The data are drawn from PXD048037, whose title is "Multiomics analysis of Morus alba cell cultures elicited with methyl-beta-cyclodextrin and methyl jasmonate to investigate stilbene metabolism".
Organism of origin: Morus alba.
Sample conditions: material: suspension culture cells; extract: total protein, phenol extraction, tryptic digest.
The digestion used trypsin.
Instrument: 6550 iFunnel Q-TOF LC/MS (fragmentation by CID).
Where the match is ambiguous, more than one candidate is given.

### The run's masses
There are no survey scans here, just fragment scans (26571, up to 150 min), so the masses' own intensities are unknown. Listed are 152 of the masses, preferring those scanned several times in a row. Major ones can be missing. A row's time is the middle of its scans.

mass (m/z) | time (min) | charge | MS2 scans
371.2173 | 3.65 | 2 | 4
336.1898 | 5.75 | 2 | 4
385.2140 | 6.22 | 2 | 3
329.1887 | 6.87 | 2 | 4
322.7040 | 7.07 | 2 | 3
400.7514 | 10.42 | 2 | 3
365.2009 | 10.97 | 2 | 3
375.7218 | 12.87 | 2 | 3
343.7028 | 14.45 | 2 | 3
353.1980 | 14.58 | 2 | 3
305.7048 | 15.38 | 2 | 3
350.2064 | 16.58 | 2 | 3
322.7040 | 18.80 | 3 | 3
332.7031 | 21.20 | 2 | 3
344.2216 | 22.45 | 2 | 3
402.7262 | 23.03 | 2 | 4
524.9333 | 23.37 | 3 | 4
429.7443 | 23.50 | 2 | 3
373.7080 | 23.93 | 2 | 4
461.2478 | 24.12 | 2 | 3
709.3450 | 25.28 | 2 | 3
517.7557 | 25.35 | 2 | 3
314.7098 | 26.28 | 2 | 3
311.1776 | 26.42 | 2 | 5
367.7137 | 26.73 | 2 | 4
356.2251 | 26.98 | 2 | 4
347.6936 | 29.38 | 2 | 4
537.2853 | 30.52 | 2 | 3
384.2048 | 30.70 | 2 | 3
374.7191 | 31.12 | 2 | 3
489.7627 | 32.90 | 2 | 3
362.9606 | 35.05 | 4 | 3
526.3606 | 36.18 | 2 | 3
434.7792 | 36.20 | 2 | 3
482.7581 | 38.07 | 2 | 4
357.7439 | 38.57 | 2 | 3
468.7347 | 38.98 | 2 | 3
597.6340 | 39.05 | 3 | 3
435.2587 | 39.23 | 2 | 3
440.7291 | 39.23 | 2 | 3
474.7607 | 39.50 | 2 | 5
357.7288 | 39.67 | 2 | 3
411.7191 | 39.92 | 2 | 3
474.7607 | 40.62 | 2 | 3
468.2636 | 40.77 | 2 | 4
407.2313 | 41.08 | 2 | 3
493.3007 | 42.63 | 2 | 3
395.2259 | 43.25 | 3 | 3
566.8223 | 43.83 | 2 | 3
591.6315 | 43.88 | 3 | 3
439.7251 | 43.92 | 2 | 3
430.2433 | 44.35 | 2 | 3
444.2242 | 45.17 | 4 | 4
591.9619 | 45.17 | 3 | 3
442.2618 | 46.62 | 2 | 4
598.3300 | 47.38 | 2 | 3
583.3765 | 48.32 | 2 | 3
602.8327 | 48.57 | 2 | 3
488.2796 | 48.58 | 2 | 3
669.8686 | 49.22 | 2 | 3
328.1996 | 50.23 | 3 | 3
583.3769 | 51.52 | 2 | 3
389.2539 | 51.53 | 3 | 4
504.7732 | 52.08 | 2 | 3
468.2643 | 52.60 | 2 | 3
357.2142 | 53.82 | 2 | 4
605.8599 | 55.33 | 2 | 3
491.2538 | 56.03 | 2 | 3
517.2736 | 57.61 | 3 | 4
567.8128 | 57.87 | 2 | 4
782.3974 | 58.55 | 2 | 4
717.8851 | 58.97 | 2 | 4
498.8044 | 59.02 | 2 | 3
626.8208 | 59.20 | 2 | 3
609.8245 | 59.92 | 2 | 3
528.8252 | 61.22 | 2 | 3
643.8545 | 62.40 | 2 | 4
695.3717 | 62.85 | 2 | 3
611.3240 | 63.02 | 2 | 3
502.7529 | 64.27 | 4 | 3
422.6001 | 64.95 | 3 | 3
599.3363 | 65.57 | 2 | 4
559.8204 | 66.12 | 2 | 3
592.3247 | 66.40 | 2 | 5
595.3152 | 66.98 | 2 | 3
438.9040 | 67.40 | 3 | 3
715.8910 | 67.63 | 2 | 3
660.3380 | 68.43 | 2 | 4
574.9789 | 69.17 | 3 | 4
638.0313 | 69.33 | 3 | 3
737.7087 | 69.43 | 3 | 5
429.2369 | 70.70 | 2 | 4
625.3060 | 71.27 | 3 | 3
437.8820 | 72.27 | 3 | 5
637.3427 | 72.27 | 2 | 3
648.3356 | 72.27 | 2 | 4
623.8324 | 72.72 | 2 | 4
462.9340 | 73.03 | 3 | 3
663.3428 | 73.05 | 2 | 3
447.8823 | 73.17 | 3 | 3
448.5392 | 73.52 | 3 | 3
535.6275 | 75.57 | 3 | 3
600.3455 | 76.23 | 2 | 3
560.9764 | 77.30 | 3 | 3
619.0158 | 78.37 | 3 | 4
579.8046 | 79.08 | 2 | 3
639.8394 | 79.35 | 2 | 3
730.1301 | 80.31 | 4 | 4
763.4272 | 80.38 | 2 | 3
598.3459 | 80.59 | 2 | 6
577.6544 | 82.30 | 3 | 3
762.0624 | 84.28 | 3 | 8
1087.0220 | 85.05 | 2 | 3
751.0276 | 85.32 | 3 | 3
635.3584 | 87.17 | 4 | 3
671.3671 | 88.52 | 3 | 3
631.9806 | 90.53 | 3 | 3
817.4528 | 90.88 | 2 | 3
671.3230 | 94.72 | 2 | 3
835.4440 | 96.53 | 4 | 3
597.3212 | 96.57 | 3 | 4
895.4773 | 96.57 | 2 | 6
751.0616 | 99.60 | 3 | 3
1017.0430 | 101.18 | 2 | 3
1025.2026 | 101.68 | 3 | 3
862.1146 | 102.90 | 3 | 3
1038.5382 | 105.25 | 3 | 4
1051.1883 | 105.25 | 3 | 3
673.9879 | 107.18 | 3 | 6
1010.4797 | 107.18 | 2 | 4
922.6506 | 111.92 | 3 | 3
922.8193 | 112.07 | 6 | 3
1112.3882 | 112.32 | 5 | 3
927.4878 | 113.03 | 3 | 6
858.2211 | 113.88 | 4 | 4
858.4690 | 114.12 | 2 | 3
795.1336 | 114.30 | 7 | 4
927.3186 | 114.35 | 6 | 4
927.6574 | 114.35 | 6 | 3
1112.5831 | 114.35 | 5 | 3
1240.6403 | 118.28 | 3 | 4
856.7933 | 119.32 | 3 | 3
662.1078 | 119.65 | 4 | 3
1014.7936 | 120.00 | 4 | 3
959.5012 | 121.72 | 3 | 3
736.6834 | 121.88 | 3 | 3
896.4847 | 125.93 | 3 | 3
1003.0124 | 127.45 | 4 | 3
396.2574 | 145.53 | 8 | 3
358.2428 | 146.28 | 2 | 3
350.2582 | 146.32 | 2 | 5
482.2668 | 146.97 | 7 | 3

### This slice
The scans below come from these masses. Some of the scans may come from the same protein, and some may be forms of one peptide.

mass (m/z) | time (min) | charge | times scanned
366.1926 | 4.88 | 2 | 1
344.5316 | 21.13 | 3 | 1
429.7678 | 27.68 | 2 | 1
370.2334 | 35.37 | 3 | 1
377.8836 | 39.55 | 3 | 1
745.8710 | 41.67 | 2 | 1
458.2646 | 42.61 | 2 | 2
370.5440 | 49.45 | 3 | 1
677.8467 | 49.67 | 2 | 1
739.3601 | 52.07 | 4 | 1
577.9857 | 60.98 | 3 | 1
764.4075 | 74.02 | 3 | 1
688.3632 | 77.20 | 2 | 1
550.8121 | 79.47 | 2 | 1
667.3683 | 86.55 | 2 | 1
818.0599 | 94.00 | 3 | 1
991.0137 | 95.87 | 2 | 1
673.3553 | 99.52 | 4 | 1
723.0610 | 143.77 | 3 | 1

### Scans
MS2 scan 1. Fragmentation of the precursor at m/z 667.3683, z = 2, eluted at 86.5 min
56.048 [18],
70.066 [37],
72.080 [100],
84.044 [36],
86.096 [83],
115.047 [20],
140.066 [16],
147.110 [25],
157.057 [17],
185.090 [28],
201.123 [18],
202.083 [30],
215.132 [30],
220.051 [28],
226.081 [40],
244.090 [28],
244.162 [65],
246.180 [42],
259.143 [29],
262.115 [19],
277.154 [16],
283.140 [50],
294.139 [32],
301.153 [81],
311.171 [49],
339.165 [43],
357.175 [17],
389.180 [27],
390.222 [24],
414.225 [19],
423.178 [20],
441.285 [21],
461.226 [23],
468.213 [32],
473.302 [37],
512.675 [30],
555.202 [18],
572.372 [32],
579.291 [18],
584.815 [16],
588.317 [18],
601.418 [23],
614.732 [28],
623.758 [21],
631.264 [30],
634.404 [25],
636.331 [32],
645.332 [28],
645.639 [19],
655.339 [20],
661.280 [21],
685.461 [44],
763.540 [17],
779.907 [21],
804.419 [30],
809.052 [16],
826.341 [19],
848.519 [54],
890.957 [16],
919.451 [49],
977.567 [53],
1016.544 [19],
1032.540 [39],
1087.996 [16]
Likeliest peptide: ENLEYLVNLVK, probability 99%
Annotated peaks: y_1 (147.110), y_2 (246.180), y_4 (473.302), y_5 (572.372), y_6 (685.461), y_7 (848.519), y_8 (977.567), b_2 (244.090), b_3 (357.175), b_2-H2O (226.081), b_3-H2O (339.165), b_4-H2O (468.213), b_5-H2O (631.264), V immonium (72.080), E-H2O immonium (84.044), L/I immonium (86.096)

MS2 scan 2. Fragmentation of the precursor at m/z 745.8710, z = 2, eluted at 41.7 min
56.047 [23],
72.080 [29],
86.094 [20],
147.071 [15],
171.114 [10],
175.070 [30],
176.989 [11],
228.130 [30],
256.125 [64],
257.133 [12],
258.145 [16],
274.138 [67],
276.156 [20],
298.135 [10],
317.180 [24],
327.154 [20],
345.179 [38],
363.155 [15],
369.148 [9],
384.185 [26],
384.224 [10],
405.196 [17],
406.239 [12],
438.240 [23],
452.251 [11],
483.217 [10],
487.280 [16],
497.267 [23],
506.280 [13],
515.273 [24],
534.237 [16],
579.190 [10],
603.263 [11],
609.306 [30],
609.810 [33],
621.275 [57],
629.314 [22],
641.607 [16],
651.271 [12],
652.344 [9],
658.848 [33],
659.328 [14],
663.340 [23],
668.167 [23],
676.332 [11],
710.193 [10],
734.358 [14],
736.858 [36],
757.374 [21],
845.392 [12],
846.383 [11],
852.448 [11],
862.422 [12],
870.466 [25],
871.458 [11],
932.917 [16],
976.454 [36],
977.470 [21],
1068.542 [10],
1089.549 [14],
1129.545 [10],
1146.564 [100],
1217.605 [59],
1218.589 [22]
Likeliest peptide: no reliable match

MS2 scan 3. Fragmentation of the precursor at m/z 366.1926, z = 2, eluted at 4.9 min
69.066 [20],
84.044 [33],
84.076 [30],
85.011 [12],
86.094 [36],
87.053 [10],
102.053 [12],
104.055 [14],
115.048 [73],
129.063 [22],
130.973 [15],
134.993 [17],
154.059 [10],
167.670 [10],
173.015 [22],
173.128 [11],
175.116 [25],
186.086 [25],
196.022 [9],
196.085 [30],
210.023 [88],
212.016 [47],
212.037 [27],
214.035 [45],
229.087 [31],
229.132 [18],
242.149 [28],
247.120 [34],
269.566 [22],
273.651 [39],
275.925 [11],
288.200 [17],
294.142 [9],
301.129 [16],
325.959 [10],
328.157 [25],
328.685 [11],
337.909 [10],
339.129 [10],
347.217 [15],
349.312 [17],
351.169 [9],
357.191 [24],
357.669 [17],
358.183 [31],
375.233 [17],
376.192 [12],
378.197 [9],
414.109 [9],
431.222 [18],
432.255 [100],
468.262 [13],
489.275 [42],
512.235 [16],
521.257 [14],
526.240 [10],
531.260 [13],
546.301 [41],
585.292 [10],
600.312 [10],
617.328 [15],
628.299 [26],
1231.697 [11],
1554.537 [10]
Likeliest peptide: GGANGSLR, probability 99%
Annotated peaks: y_1 (175.116), y_2 (288.200), y_3 (375.233), y_4 (432.255), y_5 (546.301), y_5^2 (273.651), y_6 (617.328), b_2 (115.048), b_3 (186.086), y_6-NH3 (600.312), a_2 (87.053), p-H2O^2 (357.191), L/I immonium (86.094)

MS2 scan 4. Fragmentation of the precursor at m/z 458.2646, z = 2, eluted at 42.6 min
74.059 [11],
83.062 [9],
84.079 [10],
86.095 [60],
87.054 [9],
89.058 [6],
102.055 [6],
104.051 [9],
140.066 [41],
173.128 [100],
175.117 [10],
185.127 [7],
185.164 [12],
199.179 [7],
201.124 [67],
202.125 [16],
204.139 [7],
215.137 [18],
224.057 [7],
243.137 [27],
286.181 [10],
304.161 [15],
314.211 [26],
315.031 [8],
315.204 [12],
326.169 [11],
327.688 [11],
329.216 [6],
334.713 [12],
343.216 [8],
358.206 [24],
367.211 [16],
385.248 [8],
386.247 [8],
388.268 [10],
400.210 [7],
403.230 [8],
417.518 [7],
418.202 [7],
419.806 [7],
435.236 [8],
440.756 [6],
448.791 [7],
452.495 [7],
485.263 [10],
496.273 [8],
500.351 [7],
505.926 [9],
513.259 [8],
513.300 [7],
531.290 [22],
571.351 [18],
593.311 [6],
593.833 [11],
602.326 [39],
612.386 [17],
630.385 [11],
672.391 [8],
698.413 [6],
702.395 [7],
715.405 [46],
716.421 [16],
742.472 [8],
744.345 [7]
Likeliest peptide: SLLAQVER, probability 99%
Annotated peaks: y_1 (175.117), y_2 (304.161), y_3 (403.230), y_4 (531.290), y_5 (602.326), y_6 (715.405), y_6^2 (358.206), b_2 (201.124), b_3 (314.211), b_4 (385.248), b_5 (513.300), b_5-NH3 (496.273), a_2 (173.128), internal LA (185.127), L/I immonium (86.095), E immonium (102.055)

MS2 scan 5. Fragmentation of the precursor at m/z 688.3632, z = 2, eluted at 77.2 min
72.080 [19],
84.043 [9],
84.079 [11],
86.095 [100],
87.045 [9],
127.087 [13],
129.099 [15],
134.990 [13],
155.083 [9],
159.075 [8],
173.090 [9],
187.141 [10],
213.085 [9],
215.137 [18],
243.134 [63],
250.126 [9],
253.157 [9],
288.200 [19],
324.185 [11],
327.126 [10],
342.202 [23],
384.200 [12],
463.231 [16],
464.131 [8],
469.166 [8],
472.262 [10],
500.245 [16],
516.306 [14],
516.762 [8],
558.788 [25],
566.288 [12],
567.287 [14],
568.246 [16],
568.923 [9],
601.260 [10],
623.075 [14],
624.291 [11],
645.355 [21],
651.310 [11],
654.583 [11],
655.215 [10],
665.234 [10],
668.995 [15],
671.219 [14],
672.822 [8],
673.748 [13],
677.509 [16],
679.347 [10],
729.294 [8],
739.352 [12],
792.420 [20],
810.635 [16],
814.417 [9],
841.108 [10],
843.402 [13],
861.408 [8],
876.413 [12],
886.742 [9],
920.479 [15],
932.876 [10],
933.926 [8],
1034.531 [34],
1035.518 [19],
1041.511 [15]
Likeliest peptide: ELVNQFEEVLR, probability 99%
Annotated peaks: y_2 (288.200), y_4 (516.306), y_5 (645.355), y_6 (792.420), y_7 (920.479), y_8 (1034.531), b_2 (243.134), b_3 (342.202), y_9-NH3^2 (558.788), b_3-H2O (324.185), b_5-H2O (566.288), a_2 (215.137), p-H2O^2 (679.347), V immonium (72.080), E-H2O immonium (84.043), L/I immonium (86.095)

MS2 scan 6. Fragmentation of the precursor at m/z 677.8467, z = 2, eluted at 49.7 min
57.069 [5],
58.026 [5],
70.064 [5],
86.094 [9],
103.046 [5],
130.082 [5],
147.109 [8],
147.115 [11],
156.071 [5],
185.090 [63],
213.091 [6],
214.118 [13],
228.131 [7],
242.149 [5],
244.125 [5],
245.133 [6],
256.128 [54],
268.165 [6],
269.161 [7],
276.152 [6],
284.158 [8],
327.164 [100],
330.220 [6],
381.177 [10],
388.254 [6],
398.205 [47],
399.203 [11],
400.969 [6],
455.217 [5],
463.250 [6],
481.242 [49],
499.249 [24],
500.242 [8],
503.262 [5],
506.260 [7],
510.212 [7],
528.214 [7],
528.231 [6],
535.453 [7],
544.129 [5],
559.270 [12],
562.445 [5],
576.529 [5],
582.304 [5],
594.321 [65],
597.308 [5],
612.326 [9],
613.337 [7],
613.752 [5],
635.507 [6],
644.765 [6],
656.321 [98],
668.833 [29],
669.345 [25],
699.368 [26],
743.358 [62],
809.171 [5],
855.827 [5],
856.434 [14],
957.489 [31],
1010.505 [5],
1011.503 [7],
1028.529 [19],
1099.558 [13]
Likeliest peptide: [Acetyl]-AAAAATLSPPDAEK, probability 99%
Annotated peaks: y_1 (147.115), y_2 (276.152), y_5 (559.270), y_6 (656.321), y_7 (743.358), y_8 (856.434), y_9 (957.489), y_10 (1028.529), y_11 (1099.558), b_2 (185.090), b_3 (256.128), b_4 (327.164), b_5 (398.205), b_6 (499.249), b_7 (612.326), b_8 (699.368), y_10-H2O (1010.505), y_10-NH3 (1011.503), y_10-NH3^2 (506.260), b_6-H2O (481.242), b_7-H2O (594.321), a_3 (228.131), p-H2O^2 (668.833), p-NH3^2 (669.345), internal AAA (214.118), internal PPDA (381.177), P immonium (70.064), L/I immonium (86.094)

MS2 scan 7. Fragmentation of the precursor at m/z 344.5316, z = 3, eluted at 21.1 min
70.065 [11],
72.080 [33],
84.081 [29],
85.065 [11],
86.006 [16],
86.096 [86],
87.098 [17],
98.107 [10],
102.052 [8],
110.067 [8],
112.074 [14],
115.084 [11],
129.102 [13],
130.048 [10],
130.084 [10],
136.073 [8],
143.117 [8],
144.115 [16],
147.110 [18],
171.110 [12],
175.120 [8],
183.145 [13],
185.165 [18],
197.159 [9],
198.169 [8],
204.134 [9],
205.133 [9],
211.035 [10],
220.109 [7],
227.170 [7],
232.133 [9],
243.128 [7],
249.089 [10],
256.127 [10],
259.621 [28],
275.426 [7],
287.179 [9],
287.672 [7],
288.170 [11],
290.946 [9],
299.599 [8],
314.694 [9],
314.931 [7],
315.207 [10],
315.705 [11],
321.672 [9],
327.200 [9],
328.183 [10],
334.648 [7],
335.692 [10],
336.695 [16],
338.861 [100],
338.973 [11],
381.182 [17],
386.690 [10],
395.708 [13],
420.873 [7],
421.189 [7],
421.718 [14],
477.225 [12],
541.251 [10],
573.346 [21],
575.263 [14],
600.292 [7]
Likeliest peptide: KIELHYTK, probability 60%
Annotated peaks: y_6^2 (395.708), y_1-H2O (129.102), p-NH3^3 (338.861), K-NH3 immonium (84.081), L/I immonium (86.096), L/I immonium iso1 (87.098)

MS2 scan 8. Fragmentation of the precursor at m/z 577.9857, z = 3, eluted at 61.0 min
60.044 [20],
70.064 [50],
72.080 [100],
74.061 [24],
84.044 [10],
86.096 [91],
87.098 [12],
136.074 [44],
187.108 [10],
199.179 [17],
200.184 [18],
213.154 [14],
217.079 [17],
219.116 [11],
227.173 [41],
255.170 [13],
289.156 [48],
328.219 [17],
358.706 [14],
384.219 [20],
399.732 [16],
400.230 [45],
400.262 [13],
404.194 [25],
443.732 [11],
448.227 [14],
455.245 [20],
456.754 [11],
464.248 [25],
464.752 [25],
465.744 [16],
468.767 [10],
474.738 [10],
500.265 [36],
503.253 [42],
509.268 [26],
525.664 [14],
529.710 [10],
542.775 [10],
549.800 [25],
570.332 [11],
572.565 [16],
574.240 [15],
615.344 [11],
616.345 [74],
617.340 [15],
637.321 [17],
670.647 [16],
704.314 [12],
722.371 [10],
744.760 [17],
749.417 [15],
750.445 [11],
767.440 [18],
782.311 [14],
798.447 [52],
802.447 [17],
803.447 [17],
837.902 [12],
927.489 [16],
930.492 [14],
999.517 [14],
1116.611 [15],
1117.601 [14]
Likeliest peptide: ILRPDATYSVLVDNR, probability 99%
Annotated peaks: y_2 (289.156), y_3 (404.194), y_4 (503.253), y_5 (616.345), y_7 (802.447), b_2 (227.173), b_7 (767.440), b_7^2 (384.219), b_8 (930.492), b_8^2 (465.744), b_9^2 (509.268), b_10 (1116.611), b_11^2 (615.344), y_8-NH3^2 (474.738), b_7-H2O (749.417), b_8-H2O^2 (456.754), b_9-H2O (999.517), b_9-H2O^2 (500.265), b_10-H2O^2 (549.800), a_2 (199.179), internal SV (187.108), S immonium (60.044), P immonium (70.064), V immonium (72.080), T immonium (74.061), L/I immonium (86.096), Y immonium (136.074), y_7 iso1 (803.447)

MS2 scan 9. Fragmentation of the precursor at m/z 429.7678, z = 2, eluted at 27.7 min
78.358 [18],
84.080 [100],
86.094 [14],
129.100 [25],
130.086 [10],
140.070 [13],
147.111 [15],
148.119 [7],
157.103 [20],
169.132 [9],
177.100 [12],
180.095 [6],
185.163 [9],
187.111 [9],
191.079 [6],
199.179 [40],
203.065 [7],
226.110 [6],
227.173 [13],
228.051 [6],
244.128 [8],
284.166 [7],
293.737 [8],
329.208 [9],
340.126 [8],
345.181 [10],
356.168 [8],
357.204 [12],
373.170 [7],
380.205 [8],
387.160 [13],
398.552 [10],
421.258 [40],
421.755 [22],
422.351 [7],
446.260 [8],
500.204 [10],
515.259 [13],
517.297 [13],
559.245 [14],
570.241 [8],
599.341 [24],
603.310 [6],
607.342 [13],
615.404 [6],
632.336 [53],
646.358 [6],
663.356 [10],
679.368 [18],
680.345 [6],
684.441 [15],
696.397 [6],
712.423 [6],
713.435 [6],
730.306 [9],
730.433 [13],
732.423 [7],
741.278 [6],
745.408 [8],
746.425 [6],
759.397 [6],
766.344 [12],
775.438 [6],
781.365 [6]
Likeliest peptide: KDEILLK, probability 98%
Annotated peaks: y_1 (147.111), y_5 (615.404), y_6 (730.433), b_2 (244.128), b_3 (373.170), b_5 (599.341), b_6 (712.423), y_1-H2O (129.100), y_1-NH3 (130.086), y_6-NH3^2 (357.204), p-NH3^2 (421.258), K-NH3 immonium (84.080)

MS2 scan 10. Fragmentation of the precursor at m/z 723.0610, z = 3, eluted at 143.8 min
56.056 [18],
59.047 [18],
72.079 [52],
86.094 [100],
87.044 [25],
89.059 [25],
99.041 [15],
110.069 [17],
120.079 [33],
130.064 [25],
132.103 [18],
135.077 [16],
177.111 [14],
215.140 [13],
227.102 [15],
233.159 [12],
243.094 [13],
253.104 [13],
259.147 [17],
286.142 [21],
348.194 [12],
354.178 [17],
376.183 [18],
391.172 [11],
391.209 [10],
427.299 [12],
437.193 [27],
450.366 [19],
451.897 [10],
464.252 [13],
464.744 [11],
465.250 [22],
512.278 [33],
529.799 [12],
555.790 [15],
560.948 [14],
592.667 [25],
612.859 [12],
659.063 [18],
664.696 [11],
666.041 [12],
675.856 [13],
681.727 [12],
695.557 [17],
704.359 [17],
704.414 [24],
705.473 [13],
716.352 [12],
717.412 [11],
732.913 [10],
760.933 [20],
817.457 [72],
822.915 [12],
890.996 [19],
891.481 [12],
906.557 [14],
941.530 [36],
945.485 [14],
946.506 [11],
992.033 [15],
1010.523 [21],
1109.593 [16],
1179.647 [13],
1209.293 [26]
Likeliest peptide: DGLTFLDLIVIQIENLNSK with a sodium ion in place of a proton (+21.982 Da); the site is not settled, probability 90%
Annotated peaks: y_3 (348.194), y_6 (704.359), y_7 (817.457), y_8 (945.485), y_9^2 (529.799), y_13^2 (760.933), y_15^2 (890.996), y_16^2 (941.530), b_3 (286.142), b_9 (1010.523), b_10 (1109.593), y_8-H2O^2 (464.252), y_8-NH3^2 (464.744), V immonium (72.079), L/I immonium (86.094), F immonium (120.079)

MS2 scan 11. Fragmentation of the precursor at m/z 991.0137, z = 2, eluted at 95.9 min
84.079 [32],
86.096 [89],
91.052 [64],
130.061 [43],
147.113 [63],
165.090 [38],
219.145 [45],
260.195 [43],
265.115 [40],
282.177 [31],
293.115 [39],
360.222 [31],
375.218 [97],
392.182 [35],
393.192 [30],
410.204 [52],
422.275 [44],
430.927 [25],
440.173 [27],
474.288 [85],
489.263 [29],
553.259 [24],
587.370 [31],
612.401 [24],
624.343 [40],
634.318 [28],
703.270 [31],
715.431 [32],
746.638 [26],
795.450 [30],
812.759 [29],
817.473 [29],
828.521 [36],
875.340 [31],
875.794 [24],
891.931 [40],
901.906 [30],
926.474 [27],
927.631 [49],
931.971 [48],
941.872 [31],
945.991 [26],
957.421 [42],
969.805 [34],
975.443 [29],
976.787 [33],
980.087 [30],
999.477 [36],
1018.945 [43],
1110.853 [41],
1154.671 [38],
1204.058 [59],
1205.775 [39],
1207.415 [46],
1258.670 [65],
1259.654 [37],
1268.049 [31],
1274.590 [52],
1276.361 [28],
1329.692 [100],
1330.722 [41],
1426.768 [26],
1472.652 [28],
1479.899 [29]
Likeliest peptide: unknown

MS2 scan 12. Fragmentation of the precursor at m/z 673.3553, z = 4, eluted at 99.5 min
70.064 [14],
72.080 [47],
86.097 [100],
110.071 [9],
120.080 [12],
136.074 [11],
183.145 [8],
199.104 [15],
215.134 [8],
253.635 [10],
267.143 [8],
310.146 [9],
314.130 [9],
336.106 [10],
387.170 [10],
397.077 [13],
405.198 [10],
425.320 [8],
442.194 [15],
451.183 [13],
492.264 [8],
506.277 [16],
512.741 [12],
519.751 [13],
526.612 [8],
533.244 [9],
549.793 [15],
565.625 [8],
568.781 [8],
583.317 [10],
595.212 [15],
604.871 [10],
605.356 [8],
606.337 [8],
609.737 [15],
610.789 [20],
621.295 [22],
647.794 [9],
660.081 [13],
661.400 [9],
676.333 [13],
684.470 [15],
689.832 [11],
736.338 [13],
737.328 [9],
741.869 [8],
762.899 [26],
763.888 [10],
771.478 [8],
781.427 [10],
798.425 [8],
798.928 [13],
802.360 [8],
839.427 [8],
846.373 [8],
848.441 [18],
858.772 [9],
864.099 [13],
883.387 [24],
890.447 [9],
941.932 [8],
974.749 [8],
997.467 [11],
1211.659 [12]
Likeliest peptide: ERKDEDLLVLPTDAVLFDDPSFR, probability 90%
Annotated peaks: y_4 (506.277), y_4^2 (253.635), y_5 (621.295), y_6 (736.338), y_7 (883.387), y_7^2 (442.194), b_6^2 (387.170), b_9^2 (549.793), b_10 (1211.659), b_10^2 (606.337), b_13^2 (762.899), b_14^2 (798.425), b_22^3 (839.427), P immonium (70.064), V immonium (72.080), L/I immonium (86.097), F immonium (120.080), b_14^2 iso1 (798.928)

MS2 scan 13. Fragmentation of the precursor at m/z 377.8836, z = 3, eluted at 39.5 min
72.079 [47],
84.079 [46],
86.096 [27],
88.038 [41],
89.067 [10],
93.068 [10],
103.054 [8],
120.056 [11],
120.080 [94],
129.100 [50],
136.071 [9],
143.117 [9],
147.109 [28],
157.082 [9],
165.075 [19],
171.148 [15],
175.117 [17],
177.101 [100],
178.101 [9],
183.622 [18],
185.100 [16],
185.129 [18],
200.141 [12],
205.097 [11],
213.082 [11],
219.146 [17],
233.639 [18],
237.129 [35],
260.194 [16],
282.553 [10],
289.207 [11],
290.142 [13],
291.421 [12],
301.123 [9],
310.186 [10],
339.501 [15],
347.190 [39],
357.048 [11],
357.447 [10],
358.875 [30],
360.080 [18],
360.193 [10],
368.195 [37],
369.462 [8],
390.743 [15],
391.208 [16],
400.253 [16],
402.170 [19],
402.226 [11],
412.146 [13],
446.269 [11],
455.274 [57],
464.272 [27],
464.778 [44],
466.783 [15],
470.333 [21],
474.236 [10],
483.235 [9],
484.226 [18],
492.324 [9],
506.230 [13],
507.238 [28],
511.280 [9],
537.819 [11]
Likeliest peptide: GFEEAKPLIK, probability 85%
Annotated peaks: y_2 (260.194), y_4 (470.333), y_8^2 (464.272), y_9^2 (537.819), y_9^3 (358.875), b_2 (205.097), y_8-H2O^2 (455.274), a_2 (177.101), K-NH3 immonium (84.079), L/I immonium (86.096), F immonium (120.080)

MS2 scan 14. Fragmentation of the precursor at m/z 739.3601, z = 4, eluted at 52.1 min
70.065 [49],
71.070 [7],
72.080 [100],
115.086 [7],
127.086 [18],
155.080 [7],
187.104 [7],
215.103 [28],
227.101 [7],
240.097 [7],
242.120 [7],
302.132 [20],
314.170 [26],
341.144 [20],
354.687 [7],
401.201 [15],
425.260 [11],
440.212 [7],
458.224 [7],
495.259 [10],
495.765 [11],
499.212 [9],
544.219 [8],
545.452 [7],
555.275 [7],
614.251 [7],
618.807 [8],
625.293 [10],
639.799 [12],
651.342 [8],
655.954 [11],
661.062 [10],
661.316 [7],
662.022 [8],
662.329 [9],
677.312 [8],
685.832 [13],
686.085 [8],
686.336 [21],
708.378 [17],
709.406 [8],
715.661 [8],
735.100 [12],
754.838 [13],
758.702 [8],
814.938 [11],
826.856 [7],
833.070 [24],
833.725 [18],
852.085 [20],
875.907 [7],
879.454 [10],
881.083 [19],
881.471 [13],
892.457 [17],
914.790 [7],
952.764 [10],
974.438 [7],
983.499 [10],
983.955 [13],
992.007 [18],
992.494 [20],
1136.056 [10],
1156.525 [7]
Likeliest peptide: VDVSGPEQC[Carbamidomethyl]PEEGRLPSAGPPSPADHLR, probability 90%
Annotated peaks: y_3 (425.260), y_6 (708.378), y_6^2 (354.687), y_8 (892.457), y_9^2 (495.259), y_13^2 (651.342), y_19^2 (992.007), y_21^2 (1136.056), y_23^3 (833.070), y_24^3 (852.085), y_25^3 (881.083), y_25^4 (661.062), y_26^4 (685.832), b_2 (215.103), b_3 (314.170), b_4 (401.201), b_5 (458.224), b_6 (555.275), b_16^2 (875.907), y_19-NH3^2 (983.499), b_5-H2O (440.212), b_19-H2O^2 (974.438), p-NH3^4 (735.100), internal GP-CO (127.086), internal GP (155.080), internal PE (227.101), internal DVS (302.132), P immonium (70.065), V immonium (72.080), y_9^2 iso1 (495.765), y_25^4 iso1 (661.316), y_26^4 iso1 (686.085), y_26^4 iso2 (686.336)

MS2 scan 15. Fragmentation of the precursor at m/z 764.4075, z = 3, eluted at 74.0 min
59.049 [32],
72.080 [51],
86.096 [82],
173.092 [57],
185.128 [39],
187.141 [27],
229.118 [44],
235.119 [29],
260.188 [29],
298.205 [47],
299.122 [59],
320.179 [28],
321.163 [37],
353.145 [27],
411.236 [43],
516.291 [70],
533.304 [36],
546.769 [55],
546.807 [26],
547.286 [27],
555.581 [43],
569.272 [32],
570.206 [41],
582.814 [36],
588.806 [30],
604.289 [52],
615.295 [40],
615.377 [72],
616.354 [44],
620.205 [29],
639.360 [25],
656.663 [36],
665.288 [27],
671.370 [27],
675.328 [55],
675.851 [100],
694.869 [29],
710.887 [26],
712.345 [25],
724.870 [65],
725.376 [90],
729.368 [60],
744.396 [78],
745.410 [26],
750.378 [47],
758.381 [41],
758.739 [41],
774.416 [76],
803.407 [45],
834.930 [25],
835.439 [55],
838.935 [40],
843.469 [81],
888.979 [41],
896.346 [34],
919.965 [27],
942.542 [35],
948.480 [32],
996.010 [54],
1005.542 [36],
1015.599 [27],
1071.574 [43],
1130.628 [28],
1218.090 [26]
Likeliest peptide: KFPHIPGTDVAGEVVEVGQGVR, probability 90%
Annotated peaks: y_5 (516.291), y_7 (744.396), y_8 (843.469), y_9 (942.542), y_10 (1071.574), y_17^2 (834.930), b_14^2 (724.870), b_15^2 (774.416), b_16^2 (838.935), p-NH3^3 (758.739), V immonium (72.080), L/I immonium (86.096), b_14^2 iso1 (725.376)

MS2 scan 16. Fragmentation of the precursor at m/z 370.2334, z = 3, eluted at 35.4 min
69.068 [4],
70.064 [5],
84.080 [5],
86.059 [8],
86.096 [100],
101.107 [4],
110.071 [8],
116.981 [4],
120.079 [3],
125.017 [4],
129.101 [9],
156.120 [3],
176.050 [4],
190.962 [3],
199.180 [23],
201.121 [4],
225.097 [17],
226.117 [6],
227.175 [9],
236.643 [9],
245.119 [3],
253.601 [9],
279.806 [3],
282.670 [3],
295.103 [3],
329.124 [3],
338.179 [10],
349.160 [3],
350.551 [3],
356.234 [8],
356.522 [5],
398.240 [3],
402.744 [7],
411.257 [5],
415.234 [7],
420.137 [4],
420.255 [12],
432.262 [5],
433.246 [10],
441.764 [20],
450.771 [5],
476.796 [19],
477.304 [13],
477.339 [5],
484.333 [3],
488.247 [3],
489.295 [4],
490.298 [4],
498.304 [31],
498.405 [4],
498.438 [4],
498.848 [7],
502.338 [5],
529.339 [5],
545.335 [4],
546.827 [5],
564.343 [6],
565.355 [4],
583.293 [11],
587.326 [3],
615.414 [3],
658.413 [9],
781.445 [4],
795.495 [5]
Likeliest peptide: ILSHLIKNK[Carbamyl], probability 50%; else ILSHLIK[Carbamyl]NK, probability 40%
Annotated peaks (best match): y_3 (432.262), y_4 (545.335), y_5 (658.413), y_6 (795.495), y_6^2 (398.240), y_7^2 (441.764), y_8^2 (498.304), b_2 (227.175), b_5 (564.343), y_3-NH3 (415.234), y_7-NH3^2 (433.246), y_8-H2O^2 (489.295), a_2 (199.180), internal LS (201.121), internal SH (225.097), internal LSH (338.179), K-NH3 immonium (84.080), L/I immonium (86.096), K immonium (101.107), H immonium (110.071)

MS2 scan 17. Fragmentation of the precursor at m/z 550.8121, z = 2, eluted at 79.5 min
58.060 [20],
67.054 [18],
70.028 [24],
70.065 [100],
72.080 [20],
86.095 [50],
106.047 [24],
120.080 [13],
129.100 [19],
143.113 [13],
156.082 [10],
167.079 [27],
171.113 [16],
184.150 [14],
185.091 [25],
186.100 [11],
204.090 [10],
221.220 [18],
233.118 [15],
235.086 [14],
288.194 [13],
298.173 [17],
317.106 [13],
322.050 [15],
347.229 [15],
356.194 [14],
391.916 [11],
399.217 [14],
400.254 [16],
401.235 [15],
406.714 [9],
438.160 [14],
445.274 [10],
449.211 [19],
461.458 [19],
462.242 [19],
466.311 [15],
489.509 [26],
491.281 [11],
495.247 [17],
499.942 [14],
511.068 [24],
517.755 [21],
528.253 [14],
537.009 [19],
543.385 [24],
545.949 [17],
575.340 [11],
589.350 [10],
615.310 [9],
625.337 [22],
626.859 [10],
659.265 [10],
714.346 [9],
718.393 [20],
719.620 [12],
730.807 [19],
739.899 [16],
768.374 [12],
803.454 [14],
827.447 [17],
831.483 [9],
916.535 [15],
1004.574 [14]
Likeliest peptide: PSIVELDSLK, probability 45%
Annotated peaks: y_3 (347.229), y_5 (575.340), y_7 (803.454), y_8 (916.535), b_2 (185.091), b_3 (298.173), b_2-H2O (167.079), P immonium (70.065), V immonium (72.080), L/I immonium (86.095)

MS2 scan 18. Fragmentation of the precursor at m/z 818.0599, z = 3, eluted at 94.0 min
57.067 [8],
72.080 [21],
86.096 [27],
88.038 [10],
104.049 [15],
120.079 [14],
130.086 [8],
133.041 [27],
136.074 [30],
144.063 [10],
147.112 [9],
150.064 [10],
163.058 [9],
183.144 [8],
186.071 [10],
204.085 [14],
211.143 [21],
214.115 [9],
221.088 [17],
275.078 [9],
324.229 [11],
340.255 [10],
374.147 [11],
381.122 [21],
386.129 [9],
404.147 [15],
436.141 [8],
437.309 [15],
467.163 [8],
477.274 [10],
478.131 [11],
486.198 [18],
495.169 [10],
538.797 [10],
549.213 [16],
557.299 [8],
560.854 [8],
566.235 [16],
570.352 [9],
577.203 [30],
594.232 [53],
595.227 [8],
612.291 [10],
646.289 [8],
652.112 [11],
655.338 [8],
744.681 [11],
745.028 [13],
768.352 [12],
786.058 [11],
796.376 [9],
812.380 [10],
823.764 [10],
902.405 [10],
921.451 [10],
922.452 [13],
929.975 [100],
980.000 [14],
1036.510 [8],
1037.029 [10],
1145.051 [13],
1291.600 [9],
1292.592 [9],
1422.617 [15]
Likeliest peptide: YGC[Carbamidomethyl]NVPLLLMNSFNTHDDTLK, probability 90%
Annotated peaks: y_1 (147.112), y_11 (1291.600), y_11^2 (646.289), y_12 (1422.617), y_13^2 (768.352), y_16^2 (929.975), y_18^2 (1036.510), y_20^2 (1145.051), b_2 (221.088), b_3 (381.122), b_4 (495.169), b_5 (594.232), y_1-NH3 (130.086), y_16-NH3^2 (921.451), b_4-NH3 (478.131), b_5-NH3 (577.203), b_16-H2O^2 (922.452), a_5 (566.235), p-NH3^3 (812.380), internal PL (211.143), internal C[Carbamidomethyl]N (275.078), internal PLL (324.229), internal LLL (340.255), internal C[Carbamidomethyl]NV (374.147), internal PLLL (437.309), V immonium (72.080), L/I immonium (86.096), D immonium (88.038), F immonium (120.079), C(cam) immonium (133.041), Y immonium (136.074), y_11 iso1 (1292.592)

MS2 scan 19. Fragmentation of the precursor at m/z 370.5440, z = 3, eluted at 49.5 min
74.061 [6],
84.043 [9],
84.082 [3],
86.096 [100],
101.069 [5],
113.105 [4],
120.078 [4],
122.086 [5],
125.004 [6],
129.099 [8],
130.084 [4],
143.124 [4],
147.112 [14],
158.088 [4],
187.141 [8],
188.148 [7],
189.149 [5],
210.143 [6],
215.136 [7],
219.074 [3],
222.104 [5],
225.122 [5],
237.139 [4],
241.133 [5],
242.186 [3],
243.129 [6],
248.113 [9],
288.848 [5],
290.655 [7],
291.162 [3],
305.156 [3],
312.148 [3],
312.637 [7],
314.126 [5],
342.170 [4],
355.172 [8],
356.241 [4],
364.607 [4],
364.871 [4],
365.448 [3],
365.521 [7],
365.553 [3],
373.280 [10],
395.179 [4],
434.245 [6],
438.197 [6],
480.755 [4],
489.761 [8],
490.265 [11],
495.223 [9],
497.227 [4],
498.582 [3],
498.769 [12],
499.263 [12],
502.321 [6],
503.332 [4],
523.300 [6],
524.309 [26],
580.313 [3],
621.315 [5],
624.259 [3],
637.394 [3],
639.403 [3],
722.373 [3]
Likeliest peptide: LEHDLELLK, probability 98%
Annotated peaks: y_1 (147.112), y_1^2 (74.061), y_3 (373.280), y_3^2 (187.141), y_4 (502.321), y_7^2 (434.245), y_8^2 (498.769), b_2 (243.129), b_4 (495.223), b_4^2 (248.113), y_1-NH3 (130.084), y_2-H2O (242.186), y_8-H2O^2 (489.761), y_8-NH3^2 (490.265), b_2-H2O (225.122), a_2 (215.136), p-NH3^3 (364.871), E-H2O immonium (84.043), L/I immonium (86.096)

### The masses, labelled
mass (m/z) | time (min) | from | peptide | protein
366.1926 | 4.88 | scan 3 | GGANGSLR | L-ascorbate peroxidase (W9QYX9)
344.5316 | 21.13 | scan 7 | KIELHYTK (uncertain) | Chaperone protein (W9QX74), if the peptide is right
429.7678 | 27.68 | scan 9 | KDEILLK | Putative quinone-oxidoreductase-like protein (W9RLQ1)
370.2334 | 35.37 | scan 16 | ILSHLIKNK[Carbamyl] (site uncertain) | UTP--glucose-1-phosphate uridylyltransferase (W9S3E1)
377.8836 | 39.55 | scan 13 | GFEEAKPLIK | Dienelactone hydrolase domain-containing protein (W9RU12)
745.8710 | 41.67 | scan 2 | unlabelled | -
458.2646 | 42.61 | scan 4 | SLLAQVER | Pre-mRNA-processing factor 19 (W9QQ07)
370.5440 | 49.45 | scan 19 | LEHDLELLK | Chaperone protein (W9QX74)
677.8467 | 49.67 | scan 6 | [Acetyl]-AAAAATLSPPDAEK | UTP--glucose-1-phosphate uridylyltransferase (W9S3E1)
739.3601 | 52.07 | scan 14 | VDVSGPEQC[Carbamidomethyl]PEEGRLPSAGPPSPADHLR | L-ascorbate peroxidase (W9QYX9)
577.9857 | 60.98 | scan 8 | ILRPDATYSVLVDNR | Calreticulin (W9QBQ1)
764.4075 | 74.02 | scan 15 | KFPHIPGTDVAGEVVEVGQGVR | Putative quinone-oxidoreductase-like protein (W9RLQ1)
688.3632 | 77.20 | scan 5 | ELVNQFEEVLR | Dienelactone hydrolase domain-containing protein (W9RU12)
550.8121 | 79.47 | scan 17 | PSIVELDSLK (only a guess) | UTP--glucose-1-phosphate uridylyltransferase (W9S3E1), if the peptide is right
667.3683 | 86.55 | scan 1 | ENLEYLVNLVK | Putative quinone-oxidoreductase-like protein (W9RLQ1)
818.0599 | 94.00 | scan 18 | YGC[Carbamidomethyl]NVPLLLMNSFNTHDDTLK | UTP--glucose-1-phosphate uridylyltransferase (W9S3E1)
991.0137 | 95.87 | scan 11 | unlabelled | -
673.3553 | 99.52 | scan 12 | ERKDEDLLVLPTDAVLFDDPSFR | L-ascorbate peroxidase (W9QYX9)
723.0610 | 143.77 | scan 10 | DGLTFLDLIVIQIENLNSK with a sodium ion in place of a proton (+21.982 Da); the site is not settled | UTP--glucose-1-phosphate uridylyltransferase (W9S3E1)

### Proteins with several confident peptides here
- Scans 1, 9 and 15: 3 peptides of Putative quinone-oxidoreductase-like protein (L484_015814, W9RLQ1, Morus notabilis). These scans cover residues 38-44, 70-91 and 288-298 of its 335 residues.
- Scans 3, 12 and 14: 3 peptides of L-ascorbate peroxidase (L484_013363, W9QYX9, Morus notabilis). These scans cover residues 126-133, 192-219 and 288-310 of its 420 residues.
- Scans 5 and 13: 2 peptides of Dienelactone hydrolase domain-containing protein (L484_010046, W9RU12, Morus notabilis). These scans cover residues 129-138 and 207-217 of its 527 residues.
- Scans 6, 10, 16 and 18: 4 peptides of UTP--glucose-1-phosphate uridylyltransferase (L484_007784, W9S3E1, Morus notabilis). These scans cover residues 2-15, 114-153 and 240-248 of its 688 residues. Scan 17 may belong here too.